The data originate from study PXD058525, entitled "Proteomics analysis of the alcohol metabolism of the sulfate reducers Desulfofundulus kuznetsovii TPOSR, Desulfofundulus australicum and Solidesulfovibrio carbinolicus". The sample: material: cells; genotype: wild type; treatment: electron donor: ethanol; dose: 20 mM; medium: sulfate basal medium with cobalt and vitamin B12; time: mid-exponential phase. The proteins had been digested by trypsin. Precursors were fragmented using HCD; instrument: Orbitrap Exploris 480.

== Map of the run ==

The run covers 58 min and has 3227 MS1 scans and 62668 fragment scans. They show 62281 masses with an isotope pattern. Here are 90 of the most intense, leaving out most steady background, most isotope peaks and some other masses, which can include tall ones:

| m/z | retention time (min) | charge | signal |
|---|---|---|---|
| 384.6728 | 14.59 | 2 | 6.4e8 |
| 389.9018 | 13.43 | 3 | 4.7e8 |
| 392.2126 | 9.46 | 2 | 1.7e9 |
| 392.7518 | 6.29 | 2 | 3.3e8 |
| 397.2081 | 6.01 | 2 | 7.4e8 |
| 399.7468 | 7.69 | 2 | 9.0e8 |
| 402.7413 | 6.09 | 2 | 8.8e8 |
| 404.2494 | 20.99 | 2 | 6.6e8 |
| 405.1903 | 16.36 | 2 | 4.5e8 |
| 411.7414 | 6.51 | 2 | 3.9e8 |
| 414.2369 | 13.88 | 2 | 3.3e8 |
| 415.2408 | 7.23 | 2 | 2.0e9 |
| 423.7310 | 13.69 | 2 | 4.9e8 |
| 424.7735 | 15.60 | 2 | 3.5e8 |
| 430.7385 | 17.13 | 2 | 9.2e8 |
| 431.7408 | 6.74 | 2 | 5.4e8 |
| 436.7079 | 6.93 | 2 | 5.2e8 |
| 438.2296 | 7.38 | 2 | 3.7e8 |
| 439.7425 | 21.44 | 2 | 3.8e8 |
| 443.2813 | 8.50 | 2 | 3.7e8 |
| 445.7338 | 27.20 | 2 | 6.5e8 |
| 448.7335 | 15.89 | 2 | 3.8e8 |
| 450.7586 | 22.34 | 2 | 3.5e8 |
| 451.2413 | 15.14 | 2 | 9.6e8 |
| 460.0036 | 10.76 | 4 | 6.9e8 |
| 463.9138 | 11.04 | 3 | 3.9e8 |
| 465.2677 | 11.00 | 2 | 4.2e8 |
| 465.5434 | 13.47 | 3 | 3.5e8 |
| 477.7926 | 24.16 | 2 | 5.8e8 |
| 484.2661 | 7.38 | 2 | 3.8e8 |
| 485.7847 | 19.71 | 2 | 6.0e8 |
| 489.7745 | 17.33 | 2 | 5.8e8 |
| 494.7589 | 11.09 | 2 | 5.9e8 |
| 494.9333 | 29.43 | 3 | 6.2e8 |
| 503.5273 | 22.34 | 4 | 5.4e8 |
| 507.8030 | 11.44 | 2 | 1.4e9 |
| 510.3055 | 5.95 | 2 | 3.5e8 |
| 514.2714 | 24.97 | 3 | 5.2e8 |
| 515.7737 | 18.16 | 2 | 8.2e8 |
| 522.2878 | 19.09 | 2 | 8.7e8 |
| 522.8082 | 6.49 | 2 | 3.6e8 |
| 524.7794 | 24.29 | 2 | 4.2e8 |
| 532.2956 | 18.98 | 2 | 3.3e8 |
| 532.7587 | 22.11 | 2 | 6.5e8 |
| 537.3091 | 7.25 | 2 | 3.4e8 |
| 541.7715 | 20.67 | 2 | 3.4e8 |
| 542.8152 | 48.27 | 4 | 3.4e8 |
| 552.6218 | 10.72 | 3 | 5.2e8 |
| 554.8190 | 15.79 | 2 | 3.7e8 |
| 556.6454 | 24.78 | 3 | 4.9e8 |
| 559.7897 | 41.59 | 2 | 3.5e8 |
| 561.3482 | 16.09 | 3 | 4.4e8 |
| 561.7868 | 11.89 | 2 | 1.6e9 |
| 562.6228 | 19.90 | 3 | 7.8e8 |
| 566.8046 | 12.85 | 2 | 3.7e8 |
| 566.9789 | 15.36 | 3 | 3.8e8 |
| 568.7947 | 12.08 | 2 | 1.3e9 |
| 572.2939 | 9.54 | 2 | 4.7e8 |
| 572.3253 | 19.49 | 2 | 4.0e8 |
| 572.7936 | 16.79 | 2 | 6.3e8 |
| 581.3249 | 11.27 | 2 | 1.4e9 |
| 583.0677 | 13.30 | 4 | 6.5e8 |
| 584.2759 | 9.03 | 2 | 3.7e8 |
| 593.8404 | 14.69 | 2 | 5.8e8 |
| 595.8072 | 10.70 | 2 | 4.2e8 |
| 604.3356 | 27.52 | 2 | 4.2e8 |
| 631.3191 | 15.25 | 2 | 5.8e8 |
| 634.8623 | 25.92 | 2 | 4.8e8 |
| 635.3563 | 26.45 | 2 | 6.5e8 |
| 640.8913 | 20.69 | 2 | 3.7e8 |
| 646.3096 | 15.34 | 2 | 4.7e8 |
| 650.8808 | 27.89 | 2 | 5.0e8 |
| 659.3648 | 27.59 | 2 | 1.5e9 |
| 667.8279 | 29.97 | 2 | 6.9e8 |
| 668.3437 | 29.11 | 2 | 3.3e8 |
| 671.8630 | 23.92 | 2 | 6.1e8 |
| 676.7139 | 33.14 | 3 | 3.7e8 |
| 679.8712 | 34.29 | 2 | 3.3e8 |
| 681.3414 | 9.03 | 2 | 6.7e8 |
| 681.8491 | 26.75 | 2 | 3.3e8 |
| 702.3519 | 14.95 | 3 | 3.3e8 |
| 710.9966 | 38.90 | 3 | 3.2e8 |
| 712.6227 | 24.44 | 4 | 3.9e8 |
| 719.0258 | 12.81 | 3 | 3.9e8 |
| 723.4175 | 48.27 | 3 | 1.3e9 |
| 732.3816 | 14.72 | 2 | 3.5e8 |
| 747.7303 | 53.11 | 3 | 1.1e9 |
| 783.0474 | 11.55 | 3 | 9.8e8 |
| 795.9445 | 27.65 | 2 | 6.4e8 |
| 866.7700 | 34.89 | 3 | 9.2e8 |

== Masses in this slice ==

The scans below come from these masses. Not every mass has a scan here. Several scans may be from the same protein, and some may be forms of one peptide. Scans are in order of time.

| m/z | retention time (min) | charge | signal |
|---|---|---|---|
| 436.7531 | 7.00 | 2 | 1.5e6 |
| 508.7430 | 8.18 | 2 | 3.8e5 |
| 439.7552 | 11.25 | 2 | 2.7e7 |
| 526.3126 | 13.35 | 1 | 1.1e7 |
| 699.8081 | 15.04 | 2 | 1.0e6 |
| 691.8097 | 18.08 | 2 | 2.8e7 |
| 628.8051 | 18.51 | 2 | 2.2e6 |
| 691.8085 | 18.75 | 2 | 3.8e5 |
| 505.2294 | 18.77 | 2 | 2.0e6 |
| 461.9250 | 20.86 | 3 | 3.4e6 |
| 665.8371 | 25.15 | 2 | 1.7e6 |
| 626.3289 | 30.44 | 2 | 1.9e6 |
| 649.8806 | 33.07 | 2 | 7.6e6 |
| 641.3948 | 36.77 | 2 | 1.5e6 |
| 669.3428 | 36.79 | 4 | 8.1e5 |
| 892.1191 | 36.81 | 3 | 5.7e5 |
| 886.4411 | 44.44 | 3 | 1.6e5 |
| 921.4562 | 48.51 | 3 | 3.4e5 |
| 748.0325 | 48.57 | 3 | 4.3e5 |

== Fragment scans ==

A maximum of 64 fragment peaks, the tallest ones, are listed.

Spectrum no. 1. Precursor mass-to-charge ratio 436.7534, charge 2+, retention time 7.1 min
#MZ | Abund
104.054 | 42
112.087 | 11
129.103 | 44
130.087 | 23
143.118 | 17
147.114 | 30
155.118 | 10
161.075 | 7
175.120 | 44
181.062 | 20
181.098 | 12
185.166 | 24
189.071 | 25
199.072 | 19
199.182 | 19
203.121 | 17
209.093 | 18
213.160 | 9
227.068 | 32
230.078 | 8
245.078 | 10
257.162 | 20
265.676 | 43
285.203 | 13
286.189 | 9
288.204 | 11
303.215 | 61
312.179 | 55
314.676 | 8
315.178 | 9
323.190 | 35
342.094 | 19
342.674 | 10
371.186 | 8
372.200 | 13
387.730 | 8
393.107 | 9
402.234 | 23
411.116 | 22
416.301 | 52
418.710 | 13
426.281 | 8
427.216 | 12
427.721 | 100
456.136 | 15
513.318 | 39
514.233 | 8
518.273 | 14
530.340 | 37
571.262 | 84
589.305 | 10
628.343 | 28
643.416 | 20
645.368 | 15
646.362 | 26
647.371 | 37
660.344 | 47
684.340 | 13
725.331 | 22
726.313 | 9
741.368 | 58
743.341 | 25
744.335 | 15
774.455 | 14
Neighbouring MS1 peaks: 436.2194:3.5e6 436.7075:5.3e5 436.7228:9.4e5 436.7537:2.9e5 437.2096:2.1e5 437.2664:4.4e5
Best match: LVAATAGNR (65%) / something else (35%)
From: Putative tRNA (cytidine(34)-2'-O)-methyltransferase (C3Y92_13060, A0A4P6HN94, Solidesulfovibrio carbinolicus), if the peptide is right
Matched peaks: [(112.087, "imm R-NH3"), (175.120, "y1"), (185.166, "a2"), (213.160, "b2"), (518.273, "y5"), (589.305, "y6"), (660.344, "y7")]

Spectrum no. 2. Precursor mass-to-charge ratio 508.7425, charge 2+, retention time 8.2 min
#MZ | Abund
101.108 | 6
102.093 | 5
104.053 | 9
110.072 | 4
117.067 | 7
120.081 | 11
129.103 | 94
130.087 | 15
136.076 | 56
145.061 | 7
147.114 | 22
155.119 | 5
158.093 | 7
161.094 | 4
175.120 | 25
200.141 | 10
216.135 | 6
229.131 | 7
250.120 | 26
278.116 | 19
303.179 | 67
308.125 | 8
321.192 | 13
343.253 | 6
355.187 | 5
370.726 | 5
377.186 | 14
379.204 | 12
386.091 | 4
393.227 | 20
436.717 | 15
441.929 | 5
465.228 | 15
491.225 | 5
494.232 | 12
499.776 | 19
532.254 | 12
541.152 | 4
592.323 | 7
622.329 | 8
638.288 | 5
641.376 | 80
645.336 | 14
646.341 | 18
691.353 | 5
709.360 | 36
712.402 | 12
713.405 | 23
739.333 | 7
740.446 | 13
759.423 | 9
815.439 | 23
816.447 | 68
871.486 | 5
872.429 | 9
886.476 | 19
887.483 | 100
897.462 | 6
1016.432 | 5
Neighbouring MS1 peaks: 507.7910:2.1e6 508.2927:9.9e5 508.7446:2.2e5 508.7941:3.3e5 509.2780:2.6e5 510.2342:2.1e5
Best match: SGYSKDTMK (99%)
From: Cytochrome C (C3Y92_08220, A0A4P6HKQ0, Solidesulfovibrio carbinolicus)
Matched peaks: [(101.108, "imm K"), (104.053, "imm M"), (117.067, "a2"), (129.103, "y1-H2O"), (130.087, "y1-NH3"), (136.076, "imm Y"), (145.061, "b2"), (147.114, "y1"), (308.125, "b3"), (355.187, "y6++"), (379.204, "y3"), (436.717, "y7++"), (465.228, "y8++"), (494.232, "y4"), (622.329, "y5"), (638.288, "b6"), (691.353, "y6-H2O"), (709.360, "y6"), (739.333, "b7"), (872.429, "y7")]

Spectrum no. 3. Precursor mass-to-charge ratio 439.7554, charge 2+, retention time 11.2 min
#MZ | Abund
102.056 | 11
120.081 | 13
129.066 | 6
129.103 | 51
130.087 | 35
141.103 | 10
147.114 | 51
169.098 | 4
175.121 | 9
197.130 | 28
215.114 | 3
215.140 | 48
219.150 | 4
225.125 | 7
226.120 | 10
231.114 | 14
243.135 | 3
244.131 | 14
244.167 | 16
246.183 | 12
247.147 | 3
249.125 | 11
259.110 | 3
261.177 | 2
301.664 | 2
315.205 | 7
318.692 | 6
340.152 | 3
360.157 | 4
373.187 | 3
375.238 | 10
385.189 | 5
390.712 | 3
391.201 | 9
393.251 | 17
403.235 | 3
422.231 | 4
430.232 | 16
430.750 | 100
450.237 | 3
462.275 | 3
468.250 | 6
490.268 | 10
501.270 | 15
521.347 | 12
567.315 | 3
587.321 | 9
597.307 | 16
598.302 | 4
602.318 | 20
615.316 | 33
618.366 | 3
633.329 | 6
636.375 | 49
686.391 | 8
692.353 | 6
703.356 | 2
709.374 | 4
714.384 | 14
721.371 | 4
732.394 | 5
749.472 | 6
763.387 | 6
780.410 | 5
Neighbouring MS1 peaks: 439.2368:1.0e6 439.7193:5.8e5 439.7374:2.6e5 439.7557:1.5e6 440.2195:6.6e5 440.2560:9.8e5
Best match: EIDKFVK (99%)
From: Cytochrome C (C3Y92_08220, A0A4P6HKQ0, Solidesulfovibrio carbinolicus)
Matched peaks: [(102.056, "a1"), (120.081, "imm F"), (129.103, "y1-H2O"), (130.087, "y1-NH3"), (147.114, "y1"), (215.140, "a2"), (219.150, "int FV-CO"), (225.125, "b2-H2O"), (243.135, "b2"), (244.131, "int DK"), (246.183, "y2"), (247.147, "int FV"), (261.177, "y4++"), (318.692, "y5++"), (340.152, "b3-H2O"), (375.238, "y6++"), (391.201, "int DKF"), (393.251, "y3"), (430.750, "parent-H2O++"), (468.250, "b4-H2O"), (490.268, "int DKFV"), (521.347, "y4"), (615.316, "b5-H2O"), (618.366, "y5-H2O"), (633.329, "b5"), (636.375, "y5"), (714.384, "b6-H2O"), (732.394, "b6")]
Probably co-isolated: EFTADAPK, 2+, precursor 439.72. Ions: y2 244.167, y3 315.205, y4 430.232, y5 501.270, y6 602.318

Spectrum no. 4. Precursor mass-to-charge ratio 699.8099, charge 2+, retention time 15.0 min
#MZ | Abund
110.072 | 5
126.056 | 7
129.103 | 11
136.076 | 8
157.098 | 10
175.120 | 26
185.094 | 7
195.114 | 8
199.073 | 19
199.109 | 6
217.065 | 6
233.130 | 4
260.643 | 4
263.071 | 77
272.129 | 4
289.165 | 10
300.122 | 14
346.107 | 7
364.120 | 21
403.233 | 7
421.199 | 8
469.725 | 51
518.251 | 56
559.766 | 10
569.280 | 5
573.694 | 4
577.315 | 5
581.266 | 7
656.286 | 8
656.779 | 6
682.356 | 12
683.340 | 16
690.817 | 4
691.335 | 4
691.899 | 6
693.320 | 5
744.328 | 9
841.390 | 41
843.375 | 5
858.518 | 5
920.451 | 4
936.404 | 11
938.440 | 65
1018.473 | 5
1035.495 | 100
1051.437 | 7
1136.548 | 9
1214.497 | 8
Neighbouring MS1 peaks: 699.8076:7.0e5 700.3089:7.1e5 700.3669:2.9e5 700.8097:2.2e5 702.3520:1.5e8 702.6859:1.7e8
Best match: M[Oxidation]DTPPPYYENR (99%)
From: Cytochrome C (C3Y92_08220, A0A4P6HKQ0, Solidesulfovibrio carbinolicus)
Matched peaks: [(136.076, "imm Y"), (175.120, "y1"), (195.114, "int PP"), (199.073, "b2-CH4SO"), (199.109, "int TP"), (263.071, "b2"), (289.165, "y2"), (300.122, "b3-CH4SO"), (346.107, "b3-H2O"), (364.120, "b3"), (421.199, "y6++"), (469.725, "y7++"), (518.251, "y8++"), (559.766, "y9-H2O++"), (581.266, "y4"), (841.390, "y6"), (938.440, "y7"), (1018.473, "y8-NH3"), (1035.495, "y8"), (1136.548, "y9")]

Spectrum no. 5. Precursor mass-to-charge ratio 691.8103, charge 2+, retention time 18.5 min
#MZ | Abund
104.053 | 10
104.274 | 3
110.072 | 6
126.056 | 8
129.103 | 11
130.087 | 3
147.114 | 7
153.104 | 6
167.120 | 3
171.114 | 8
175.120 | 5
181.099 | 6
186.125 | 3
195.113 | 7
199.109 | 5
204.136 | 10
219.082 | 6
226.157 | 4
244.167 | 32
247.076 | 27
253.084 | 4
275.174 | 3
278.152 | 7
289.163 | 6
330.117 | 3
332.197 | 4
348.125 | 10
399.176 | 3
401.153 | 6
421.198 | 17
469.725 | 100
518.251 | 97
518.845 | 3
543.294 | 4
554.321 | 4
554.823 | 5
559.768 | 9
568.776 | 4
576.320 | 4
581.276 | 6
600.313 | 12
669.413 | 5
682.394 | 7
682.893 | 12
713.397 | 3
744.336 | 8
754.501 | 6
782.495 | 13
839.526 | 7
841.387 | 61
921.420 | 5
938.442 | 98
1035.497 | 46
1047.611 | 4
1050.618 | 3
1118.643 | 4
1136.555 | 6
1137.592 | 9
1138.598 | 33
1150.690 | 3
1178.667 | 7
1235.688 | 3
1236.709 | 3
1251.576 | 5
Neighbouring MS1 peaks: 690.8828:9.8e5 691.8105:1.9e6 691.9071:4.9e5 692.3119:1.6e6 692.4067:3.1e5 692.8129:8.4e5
Against scan 4, the neutral mass is about 16.00 Da lighter. Shared peaks include that scan's y4, y6, y6++, y7, y7++, y8, y8++ and y9. Shifted by that mass: scan 4's b2 to 247.076, b3 to 348.125.
Best match: MDTPPPYYENR (99%)
From: Cytochrome C (C3Y92_08220, A0A4P6HKQ0, Solidesulfovibrio carbinolicus)
Matched peaks: [(104.053, "imm M"), (167.120, "int PP-CO"), (171.114, "int TP-CO"), (175.120, "y1"), (181.099, "int TP-H2O"), (195.113, "int PP"), (199.109, "int TP"), (219.082, "a2"), (247.076, "b2"), (289.163, "y2"), (330.117, "b3-H2O"), (348.125, "b3"), (421.198, "y6++"), (469.725, "y7++"), (518.251, "y8++"), (559.768, "y9-H2O++"), (568.776, "y9++"), (581.276, "y4"), (744.336, "y5"), (841.387, "y6"), (921.420, "y7-NH3"), (938.442, "y7"), (1035.497, "y8"), (1136.555, "y9"), (1251.576, "y10")]

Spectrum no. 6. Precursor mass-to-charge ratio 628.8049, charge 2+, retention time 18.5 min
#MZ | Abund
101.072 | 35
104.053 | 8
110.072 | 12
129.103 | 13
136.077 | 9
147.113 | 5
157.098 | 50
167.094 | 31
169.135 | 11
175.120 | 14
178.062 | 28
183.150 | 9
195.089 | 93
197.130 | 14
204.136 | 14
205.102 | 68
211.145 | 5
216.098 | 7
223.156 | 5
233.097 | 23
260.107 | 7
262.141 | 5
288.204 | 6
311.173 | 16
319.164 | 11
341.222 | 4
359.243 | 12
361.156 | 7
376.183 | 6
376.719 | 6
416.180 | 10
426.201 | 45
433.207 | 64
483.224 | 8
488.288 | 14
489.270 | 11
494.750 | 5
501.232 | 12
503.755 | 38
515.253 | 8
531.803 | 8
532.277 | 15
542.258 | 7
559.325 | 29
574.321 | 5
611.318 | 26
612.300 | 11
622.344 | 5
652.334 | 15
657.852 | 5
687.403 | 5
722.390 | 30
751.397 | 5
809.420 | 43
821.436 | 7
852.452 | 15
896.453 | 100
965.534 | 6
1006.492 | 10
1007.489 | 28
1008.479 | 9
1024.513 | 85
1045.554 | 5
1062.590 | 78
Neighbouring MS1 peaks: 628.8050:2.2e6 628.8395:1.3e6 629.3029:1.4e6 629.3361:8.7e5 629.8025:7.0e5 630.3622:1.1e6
Best match: TMQSSYAEAIR (99%)
From: GTPase (C3Y92_02515, A0A4P6HY05, Solidesulfovibrio carbinolicus)
Matched peaks: [(101.072, "imm Q"), (104.053, "imm M"), (136.077, "imm Y"), (175.120, "y1"), (205.102, "a2"), (216.098, "int QS"), (233.097, "b2"), (260.107, "int MQ"), (288.204, "y2"), (359.243, "y3"), (361.156, "b3"), (488.288, "y4"), (503.755, "y9-H2O++"), (559.325, "y5"), (722.390, "y6"), (809.420, "y7"), (896.453, "y8"), (1006.492, "y9-H2O"), (1007.489, "y9-NH3"), (1024.513, "y9")]

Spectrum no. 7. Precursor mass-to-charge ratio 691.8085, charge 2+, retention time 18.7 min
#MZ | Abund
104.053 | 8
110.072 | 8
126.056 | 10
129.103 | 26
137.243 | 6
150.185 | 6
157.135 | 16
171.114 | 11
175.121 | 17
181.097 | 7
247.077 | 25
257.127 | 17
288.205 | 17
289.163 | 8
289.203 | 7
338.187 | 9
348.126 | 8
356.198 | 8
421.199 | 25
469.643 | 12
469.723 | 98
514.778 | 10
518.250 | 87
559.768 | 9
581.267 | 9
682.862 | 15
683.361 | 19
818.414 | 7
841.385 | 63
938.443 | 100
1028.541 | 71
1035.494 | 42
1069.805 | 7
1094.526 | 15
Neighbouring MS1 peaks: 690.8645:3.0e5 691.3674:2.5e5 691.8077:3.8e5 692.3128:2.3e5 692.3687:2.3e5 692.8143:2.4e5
The same precursor as scan 5 and at about the same time. The peaks in common include that scan's y2, y4, y6, y6++, y7, y7++, y8 and y8++.
Best match: MDTPPPYYENR (99%)
From: Cytochrome C (C3Y92_08220, A0A4P6HKQ0, Solidesulfovibrio carbinolicus)
Matched peaks: [(104.053, "imm M"), (175.121, "y1"), (247.077, "b2"), (289.163, "y2"), (348.126, "b3"), (421.199, "y6++"), (469.723, "y7++"), (518.250, "y8++"), (559.768, "y9-H2O++"), (581.267, "y4"), (841.385, "y6"), (938.443, "y7"), (1035.494, "y8")]

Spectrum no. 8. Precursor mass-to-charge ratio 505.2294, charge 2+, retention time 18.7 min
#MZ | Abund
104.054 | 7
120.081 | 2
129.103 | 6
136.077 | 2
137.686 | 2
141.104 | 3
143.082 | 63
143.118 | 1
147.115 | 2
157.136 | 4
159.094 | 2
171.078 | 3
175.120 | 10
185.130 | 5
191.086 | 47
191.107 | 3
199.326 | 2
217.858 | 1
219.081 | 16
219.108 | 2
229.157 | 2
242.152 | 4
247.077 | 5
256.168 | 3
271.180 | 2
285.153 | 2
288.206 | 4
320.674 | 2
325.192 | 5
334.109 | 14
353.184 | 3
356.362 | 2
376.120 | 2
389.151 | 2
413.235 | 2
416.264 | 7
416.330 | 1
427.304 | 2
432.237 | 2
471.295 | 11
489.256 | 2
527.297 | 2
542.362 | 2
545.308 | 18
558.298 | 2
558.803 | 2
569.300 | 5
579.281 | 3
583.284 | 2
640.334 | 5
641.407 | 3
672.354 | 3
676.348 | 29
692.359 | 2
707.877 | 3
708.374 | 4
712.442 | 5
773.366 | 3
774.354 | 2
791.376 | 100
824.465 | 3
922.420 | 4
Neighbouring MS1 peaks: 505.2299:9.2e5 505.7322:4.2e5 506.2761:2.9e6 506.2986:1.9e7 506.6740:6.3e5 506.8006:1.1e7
Best match: SMDMEQLR (99%)
From: GTPase (C3Y92_02515, A0A4P6HY05, Solidesulfovibrio carbinolicus)
Matched peaks: [(104.054, "imm M"), (175.120, "y1"), (191.086, "a2"), (219.081, "b2"), (242.152, "int QL"), (247.077, "int MD"), (271.180, "y2-NH3"), (288.206, "y2"), (334.109, "b3"), (376.120, "int DME"), (389.151, "int MEQ"), (416.264, "y3"), (527.297, "y4-H2O"), (545.308, "y4"), (676.348, "y5"), (773.366, "y6-H2O"), (774.354, "y6-NH3"), (791.376, "y6"), (922.420, "y7")]
Probably co-isolated: LAALAHAWR, 2+, precursor 504.79. Ions: b2 185.130, b3 256.168, y3 432.237, y4 569.300, y5 640.334

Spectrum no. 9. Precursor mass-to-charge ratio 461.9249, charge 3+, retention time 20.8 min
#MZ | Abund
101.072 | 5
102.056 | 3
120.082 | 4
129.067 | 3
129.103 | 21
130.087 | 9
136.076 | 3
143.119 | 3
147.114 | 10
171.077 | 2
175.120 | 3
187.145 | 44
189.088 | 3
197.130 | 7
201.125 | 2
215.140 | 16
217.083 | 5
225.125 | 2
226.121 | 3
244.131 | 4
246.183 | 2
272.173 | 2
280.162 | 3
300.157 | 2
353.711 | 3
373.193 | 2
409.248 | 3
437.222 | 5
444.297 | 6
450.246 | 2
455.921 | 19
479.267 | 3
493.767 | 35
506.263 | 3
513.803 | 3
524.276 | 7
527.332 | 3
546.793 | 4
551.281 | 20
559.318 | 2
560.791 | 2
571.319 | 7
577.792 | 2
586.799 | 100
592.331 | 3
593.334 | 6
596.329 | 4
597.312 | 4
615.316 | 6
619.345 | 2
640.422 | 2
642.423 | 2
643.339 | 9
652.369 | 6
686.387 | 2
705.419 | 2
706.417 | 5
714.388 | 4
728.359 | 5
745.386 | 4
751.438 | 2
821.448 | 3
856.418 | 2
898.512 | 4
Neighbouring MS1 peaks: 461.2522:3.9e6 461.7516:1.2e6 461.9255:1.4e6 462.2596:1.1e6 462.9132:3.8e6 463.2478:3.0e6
Relative to scan 3, this peptide measures about 505.26 Da heavier. The peaks in common include that scan's y1 and y2. Moved by the same mass, divided by the ion's charge: scan 3's y3 to 898.512 (y7 here), y4++ to 513.803 (y8++ here), y5++ to 571.319 (y9++ here).
Best match: EIDKFVKDYVK (99%)
From: Cytochrome C (C3Y92_08220, A0A4P6HKQ0, Solidesulfovibrio carbinolicus)
Matched peaks: [(102.056, "a1"), (120.082, "imm F"), (129.103, "y1-H2O"), (130.087, "y1-NH3"), (136.076, "imm Y"), (147.114, "y1"), (215.140, "a2"), (225.125, "b2-H2O"), (246.183, "y2"), (409.248, "y3"), (455.921, "parent-H2O+++"), (506.263, "y4-H2O"), (513.803, "y8++"), (524.276, "y4"), (560.791, "b9-H2O++"), (571.319, "y9++"), (615.316, "b5-H2O"), (619.345, "y10-NH3++"), (652.369, "y5"), (714.388, "b6-H2O"), (751.438, "y6"), (898.512, "y7")]

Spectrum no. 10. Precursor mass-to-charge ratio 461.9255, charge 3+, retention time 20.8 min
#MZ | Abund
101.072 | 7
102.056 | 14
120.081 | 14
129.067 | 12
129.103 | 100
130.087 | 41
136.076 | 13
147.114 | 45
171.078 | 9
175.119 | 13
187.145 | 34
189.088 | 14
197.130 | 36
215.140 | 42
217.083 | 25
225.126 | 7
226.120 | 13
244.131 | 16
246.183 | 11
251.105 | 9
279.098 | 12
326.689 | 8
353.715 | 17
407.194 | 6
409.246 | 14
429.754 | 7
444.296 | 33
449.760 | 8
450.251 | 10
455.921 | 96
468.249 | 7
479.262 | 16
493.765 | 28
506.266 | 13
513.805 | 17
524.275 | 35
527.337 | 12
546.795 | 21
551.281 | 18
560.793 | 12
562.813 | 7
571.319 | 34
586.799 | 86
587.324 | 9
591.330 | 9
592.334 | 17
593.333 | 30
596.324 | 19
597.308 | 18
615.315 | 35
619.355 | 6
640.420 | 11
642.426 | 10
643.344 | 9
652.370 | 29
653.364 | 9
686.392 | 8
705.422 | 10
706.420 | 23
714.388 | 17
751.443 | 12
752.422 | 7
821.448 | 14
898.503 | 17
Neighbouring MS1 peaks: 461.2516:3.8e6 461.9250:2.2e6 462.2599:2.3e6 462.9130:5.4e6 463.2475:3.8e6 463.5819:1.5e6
The same precursor as scan 9 and at about the same time. The peaks in common include scan 9's y2, y3, y4, y5, y6, y7, y8++ and y9++.
Best match: EIDKFVKDYVK (99%)
From: Cytochrome C (C3Y92_08220, A0A4P6HKQ0, Solidesulfovibrio carbinolicus)
Matched peaks: [(102.056, "a1"), (120.081, "imm F"), (129.103, "y1-H2O"), (130.087, "y1-NH3"), (136.076, "imm Y"), (147.114, "y1"), (215.140, "a2"), (225.126, "b2-H2O"), (244.131, "int DK"), (246.183, "y2"), (251.105, "int DY-CO"), (279.098, "int DY"), (326.689, "y5++"), (407.194, "int KDY"), (409.246, "y3"), (449.760, "y7++"), (455.921, "parent-H2O+++"), (468.249, "b4-H2O"), (479.262, "b8-H2O++"), (506.266, "y4-H2O"), (513.805, "y8++"), (524.275, "y4"), (560.793, "b9-H2O++"), (571.319, "y9++"), (615.315, "b5-H2O"), (652.370, "y5"), (714.388, "b6-H2O"), (751.443, "y6"), (898.503, "y7")]

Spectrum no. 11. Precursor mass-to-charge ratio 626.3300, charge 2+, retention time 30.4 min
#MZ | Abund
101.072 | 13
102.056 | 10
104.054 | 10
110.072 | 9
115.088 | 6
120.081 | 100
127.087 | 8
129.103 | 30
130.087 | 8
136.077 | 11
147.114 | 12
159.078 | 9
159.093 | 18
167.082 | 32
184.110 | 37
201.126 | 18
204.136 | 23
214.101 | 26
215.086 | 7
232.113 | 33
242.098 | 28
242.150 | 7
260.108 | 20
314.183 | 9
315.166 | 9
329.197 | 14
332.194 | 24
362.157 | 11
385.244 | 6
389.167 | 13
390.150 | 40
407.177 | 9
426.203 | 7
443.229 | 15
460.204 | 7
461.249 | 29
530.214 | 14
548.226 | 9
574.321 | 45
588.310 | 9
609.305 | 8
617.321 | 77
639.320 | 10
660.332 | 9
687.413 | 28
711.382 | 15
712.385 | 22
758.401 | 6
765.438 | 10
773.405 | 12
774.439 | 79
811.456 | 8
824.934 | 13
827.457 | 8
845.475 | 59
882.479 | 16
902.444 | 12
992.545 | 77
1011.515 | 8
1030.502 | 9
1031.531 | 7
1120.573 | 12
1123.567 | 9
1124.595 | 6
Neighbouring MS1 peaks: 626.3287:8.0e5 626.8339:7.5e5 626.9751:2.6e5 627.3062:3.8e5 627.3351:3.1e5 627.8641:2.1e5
Best match: QMFASLLEQGK (99%)
From: GTPase (C3Y92_02515, A0A4P6HY05, Solidesulfovibrio carbinolicus)
Matched peaks: [(101.072, "a1"), (102.056, "imm E"), (104.054, "imm M"), (120.081, "imm F"), (129.103, "y1-H2O"), (130.087, "y1-NH3"), (147.114, "y1"), (159.078, "int AS"), (201.126, "int SL"), (204.136, "y2"), (232.113, "a2"), (242.098, "b2-H2O"), (260.108, "b2"), (314.183, "y3-H2O"), (315.166, "y3-NH3"), (332.194, "y3"), (385.244, "int ASLL"), (389.167, "b3-H2O"), (390.150, "b3-NH3"), (407.177, "b3"), (443.229, "y4-H2O"), (460.204, "b4-H2O"), (574.321, "y5"), (617.321, "parent-H2O++"), (687.413, "y6"), (773.405, "b7-H2O"), (774.439, "y7"), (845.475, "y8"), (902.444, "b8-H2O"), (992.545, "y9"), (1030.502, "b9-H2O")]

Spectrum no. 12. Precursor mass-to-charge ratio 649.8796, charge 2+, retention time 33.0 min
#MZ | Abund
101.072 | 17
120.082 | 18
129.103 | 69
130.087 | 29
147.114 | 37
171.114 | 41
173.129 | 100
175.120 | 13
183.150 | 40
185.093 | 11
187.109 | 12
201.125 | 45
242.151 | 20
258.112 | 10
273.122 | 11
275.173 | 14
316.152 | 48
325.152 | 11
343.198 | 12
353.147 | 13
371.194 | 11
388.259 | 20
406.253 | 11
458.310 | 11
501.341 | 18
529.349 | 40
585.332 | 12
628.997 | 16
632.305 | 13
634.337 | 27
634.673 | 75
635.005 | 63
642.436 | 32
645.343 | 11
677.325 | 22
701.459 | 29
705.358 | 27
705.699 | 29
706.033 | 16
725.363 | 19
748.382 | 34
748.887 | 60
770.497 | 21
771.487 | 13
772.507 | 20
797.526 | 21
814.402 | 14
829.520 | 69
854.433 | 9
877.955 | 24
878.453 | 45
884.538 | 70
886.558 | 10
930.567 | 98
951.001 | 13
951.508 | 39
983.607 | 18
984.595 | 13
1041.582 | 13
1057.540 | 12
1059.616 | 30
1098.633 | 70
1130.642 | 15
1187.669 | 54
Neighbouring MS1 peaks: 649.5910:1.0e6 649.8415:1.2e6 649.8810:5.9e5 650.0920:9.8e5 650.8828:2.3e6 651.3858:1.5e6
Best match: TVDVNQIAALVR (99%)
From: GTPase (C3Y92_02515, A0A4P6HY05, Solidesulfovibrio carbinolicus)
Matched peaks: [(101.072, "imm Q"), (173.129, "a2"), (175.120, "y1"), (201.125, "b2"), (316.152, "b3"), (458.310, "y4"), (529.349, "y5"), (642.436, "y6"), (770.497, "y7"), (884.538, "y8"), (983.607, "y9"), (1098.633, "y10")]

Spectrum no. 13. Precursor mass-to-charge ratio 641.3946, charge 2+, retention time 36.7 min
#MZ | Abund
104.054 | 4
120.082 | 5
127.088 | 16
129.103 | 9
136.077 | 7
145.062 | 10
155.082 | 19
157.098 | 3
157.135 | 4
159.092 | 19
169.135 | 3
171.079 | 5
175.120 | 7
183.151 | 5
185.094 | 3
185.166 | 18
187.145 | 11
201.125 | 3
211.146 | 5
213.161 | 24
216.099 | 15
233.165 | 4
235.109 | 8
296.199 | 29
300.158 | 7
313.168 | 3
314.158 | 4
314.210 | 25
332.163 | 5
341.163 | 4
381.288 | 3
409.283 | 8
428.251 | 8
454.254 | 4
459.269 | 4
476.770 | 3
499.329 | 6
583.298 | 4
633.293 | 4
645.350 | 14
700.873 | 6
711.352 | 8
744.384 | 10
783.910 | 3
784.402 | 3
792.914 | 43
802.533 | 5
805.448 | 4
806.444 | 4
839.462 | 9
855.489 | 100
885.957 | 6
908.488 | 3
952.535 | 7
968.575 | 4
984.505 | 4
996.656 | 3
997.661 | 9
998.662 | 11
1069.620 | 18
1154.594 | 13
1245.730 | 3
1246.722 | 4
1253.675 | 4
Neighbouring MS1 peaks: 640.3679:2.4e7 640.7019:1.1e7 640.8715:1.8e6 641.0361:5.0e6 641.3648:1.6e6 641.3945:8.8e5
Best match: LVTIPIWGQVR (99%)
From: Putative tRNA (cytidine(34)-2'-O)-methyltransferase (C3Y92_13060, A0A4P6HN94, Solidesulfovibrio carbinolicus)
Matched peaks: [(159.092, "imm W"), (175.120, "y1"), (183.151, "int IP-CO"), (185.166, "a2"), (201.125, "int VT"), (211.146, "int IP"), (213.161, "b2"), (296.199, "b3-H2O"), (314.210, "b3"), (409.283, "b4-H2O"), (428.251, "y7++"), (459.269, "y4"), (645.350, "y5"), (855.489, "y7"), (968.575, "y8"), (1069.620, "y9")]

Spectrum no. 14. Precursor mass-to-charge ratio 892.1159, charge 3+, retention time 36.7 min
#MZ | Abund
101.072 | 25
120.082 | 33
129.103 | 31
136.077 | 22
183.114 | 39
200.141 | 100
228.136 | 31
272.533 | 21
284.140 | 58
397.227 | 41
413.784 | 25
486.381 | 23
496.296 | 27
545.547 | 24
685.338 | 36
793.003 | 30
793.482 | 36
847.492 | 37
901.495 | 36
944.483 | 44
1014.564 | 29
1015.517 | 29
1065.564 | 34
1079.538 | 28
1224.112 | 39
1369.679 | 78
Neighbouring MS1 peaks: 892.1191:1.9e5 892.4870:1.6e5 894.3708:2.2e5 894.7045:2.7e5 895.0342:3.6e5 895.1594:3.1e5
Best match: QVPWLVYQYQPDNVFFSHAAHK (60%) / something else (40%)
From: Cytochrome C (C3Y92_08220, A0A4P6HKQ0, Solidesulfovibrio carbinolicus), if the peptide is right
Matched peaks: [(101.072, "a1"), (120.082, "imm F"), (129.103, "y1-H2O"), (136.077, "imm Y"), (200.141, "a2"), (228.136, "b2"), (284.140, "int PW"), (397.227, "int PWL"), (496.296, "int VPWL"), (685.338, "y12++"), (944.483, "y8"), (1224.112, "y20++"), (1369.679, "y12")]

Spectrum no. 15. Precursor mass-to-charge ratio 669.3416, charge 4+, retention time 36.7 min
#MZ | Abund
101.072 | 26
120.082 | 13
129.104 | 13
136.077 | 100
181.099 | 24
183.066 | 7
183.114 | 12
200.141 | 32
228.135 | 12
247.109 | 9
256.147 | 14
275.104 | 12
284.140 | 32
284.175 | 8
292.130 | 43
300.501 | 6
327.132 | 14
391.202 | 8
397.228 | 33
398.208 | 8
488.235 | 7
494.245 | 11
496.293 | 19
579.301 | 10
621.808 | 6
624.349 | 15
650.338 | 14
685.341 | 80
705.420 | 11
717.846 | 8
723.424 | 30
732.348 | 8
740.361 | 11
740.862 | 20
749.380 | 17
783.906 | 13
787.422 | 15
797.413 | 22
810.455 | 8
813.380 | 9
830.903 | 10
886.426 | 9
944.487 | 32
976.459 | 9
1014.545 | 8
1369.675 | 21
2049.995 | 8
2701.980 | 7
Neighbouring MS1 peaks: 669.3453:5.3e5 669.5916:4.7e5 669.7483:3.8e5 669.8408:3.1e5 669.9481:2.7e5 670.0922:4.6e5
Best match: QVPWLVYQYQPDNVFFSHAAHK (90%)
From: Cytochrome C (C3Y92_08220, A0A4P6HKQ0, Solidesulfovibrio carbinolicus)
Matched peaks: [(101.072, "a1"), (120.082, "imm F"), (129.104, "y1-H2O"), (136.077, "imm Y"), (200.141, "a2"), (228.135, "b2"), (256.147, "int PW-CO"), (284.140, "int PW"), (284.175, "y2"), (292.130, "int YQ"), (327.132, "int PDN"), (391.202, "int VYQ"), (397.228, "int PWL"), (494.245, "b4-NH3"), (496.293, "int VPWL"), (579.301, "y10++"), (624.349, "b5"), (650.338, "y6"), (685.341, "y12++"), (705.420, "b6-H2O"), (723.424, "b6"), (740.361, "y13-H2O++"), (740.862, "y13-NH3++"), (749.380, "y13++"), (787.422, "int PWLVYQ"), (797.413, "y7"), (830.903, "y14++"), (886.426, "y15-NH3++"), (944.487, "y8"), (976.459, "y16++"), (1014.545, "b8"), (1369.675, "y12")]

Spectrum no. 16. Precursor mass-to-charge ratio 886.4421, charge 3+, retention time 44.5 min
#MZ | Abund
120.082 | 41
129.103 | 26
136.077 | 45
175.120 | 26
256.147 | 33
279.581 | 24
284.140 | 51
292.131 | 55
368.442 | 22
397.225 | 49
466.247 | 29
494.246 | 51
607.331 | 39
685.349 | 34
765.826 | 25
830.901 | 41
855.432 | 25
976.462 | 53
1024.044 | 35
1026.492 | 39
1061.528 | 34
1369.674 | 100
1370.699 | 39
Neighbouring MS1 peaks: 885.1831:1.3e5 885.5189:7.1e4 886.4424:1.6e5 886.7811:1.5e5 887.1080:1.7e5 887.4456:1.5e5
Against scan 15, the neutral mass is about 17.03 Da lighter. The peaks in common include scan 15's y12, y12++, y14++ and y16++. Shifted by that mass: that scan's b5 to 607.331.
Best match: [Gln->pyro-Glu]-QVPWLVYQYQPDNVFFSHAAHK (60%) / something else (40%)
From: Cytochrome C (C3Y92_08220, A0A4P6HKQ0, Solidesulfovibrio carbinolicus), if the peptide is right
Matched peaks: [(120.082, "imm F"), (129.103, "y1-H2O"), (136.077, "imm Y"), (256.147, "int PW-CO"), (284.140, "int PW"), (292.131, "int YQ"), (397.225, "int PWL"), (466.247, "a4"), (494.246, "b4"), (607.331, "b5"), (685.349, "y12++"), (830.901, "y14++"), (976.462, "y16++"), (1369.674, "y12")]

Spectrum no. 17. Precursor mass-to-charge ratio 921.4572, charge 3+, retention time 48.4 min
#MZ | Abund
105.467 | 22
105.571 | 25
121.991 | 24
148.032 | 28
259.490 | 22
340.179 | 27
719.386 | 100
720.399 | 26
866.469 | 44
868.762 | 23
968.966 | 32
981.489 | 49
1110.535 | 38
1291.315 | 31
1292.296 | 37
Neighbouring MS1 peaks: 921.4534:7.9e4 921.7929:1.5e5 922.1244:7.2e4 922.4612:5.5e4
Best match: AGLDYWPHVNLTVWEDFPSFAAAR (60%) / something else (40%)
From: Putative tRNA (cytidine(34)-2'-O)-methyltransferase (C3Y92_13060, A0A4P6HN94, Solidesulfovibrio carbinolicus), if the peptide is right
Matched peaks: [(719.386, "y7"), (866.469, "y8"), (981.489, "y9"), (1110.535, "y10")]

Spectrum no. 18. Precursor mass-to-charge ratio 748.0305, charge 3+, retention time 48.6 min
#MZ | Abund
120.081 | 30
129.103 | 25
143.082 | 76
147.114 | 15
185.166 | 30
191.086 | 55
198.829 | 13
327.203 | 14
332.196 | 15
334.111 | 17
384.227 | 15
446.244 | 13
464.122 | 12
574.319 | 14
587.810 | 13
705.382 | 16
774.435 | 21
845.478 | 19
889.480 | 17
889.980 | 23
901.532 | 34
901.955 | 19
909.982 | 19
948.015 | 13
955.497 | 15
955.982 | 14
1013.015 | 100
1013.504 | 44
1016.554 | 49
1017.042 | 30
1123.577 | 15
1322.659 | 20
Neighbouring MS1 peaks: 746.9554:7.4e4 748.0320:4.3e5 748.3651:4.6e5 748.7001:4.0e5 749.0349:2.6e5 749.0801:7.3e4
Relative to scan 11, the neutral mass is about 990.42 Da heavier. Recurring here: that scan's y1, y3, y5, y7 and y8.
Best match: SMDMEQLRQMFASLLEQGK (90%)
From: GTPase (C3Y92_02515, A0A4P6HY05, Solidesulfovibrio carbinolicus)
Matched peaks: [(120.081, "imm F"), (129.103, "y1-H2O"), (147.114, "y1"), (191.086, "a2"), (332.196, "y3"), (334.111, "b3"), (574.319, "y5"), (774.435, "y7"), (845.478, "y8"), (889.480, "y15++"), (889.980, "y15++ isotope"), (1123.577, "y10")]

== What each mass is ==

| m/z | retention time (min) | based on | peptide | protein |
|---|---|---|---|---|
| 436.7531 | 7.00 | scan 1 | LVAATAGNR (uncertain) | Putative tRNA (cytidine(34)-2'-O)-methyltransferase (A0A4P6HN94), if the peptide is right |
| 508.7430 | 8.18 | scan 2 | SGYSKDTMK | Cytochrome C (A0A4P6HKQ0) |
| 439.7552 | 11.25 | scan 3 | EIDKFVK | Cytochrome C (A0A4P6HKQ0) |
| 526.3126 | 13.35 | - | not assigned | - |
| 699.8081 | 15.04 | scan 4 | M[Oxidation]DTPPPYYENR | Cytochrome C (A0A4P6HKQ0) |
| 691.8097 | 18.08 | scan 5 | MDTPPPYYENR | Cytochrome C (A0A4P6HKQ0) |
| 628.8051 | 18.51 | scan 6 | TMQSSYAEAIR | GTPase (A0A4P6HY05) |
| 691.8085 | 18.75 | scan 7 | MDTPPPYYENR | Cytochrome C (A0A4P6HKQ0) |
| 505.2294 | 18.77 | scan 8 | SMDMEQLR | GTPase (A0A4P6HY05) |
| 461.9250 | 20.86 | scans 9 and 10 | EIDKFVKDYVK | Cytochrome C (A0A4P6HKQ0) |
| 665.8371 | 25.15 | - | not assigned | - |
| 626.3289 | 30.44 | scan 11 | QMFASLLEQGK | GTPase (A0A4P6HY05) |
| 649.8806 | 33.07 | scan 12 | TVDVNQIAALVR | GTPase (A0A4P6HY05) |
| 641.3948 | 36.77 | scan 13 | LVTIPIWGQVR | Putative tRNA (cytidine(34)-2'-O)-methyltransferase (A0A4P6HN94) |
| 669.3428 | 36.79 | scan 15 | QVPWLVYQYQPDNVFFSHAAHK | Cytochrome C (A0A4P6HKQ0) |
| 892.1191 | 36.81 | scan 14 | QVPWLVYQYQPDNVFFSHAAHK (uncertain) | Cytochrome C (A0A4P6HKQ0), if the peptide is right |
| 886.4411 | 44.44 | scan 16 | [Gln->pyro-Glu]-QVPWLVYQYQPDNVFFSHAAHK (uncertain) | Cytochrome C (A0A4P6HKQ0), if the peptide is right |
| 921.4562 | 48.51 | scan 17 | AGLDYWPHVNLTVWEDFPSFAAAR (uncertain) | Putative tRNA (cytidine(34)-2'-O)-methyltransferase (A0A4P6HN94), if the peptide is right |
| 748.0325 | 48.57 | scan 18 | SMDMEQLRQMFASLLEQGK | GTPase (A0A4P6HY05) |

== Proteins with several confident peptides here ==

- Scans 2, 3, 4, 5, 7, 9, 10 and 15: 5 peptides of Cytochrome C (C3Y92_08220, A0A4P6HKQ0, Solidesulfovibrio carbinolicus). These scans cover residues 98-108, 112-133, 147-157 and 159-167 of its 189 residues. Scans 14 and 16 may belong here too.
- Scans 6, 8, 11, 12 and 18: 5 peptides of GTPase (C3Y92_02515, A0A4P6HY05, Solidesulfovibrio carbinolicus). These scans cover residues 272-301 and 306-317 of its 319 residues.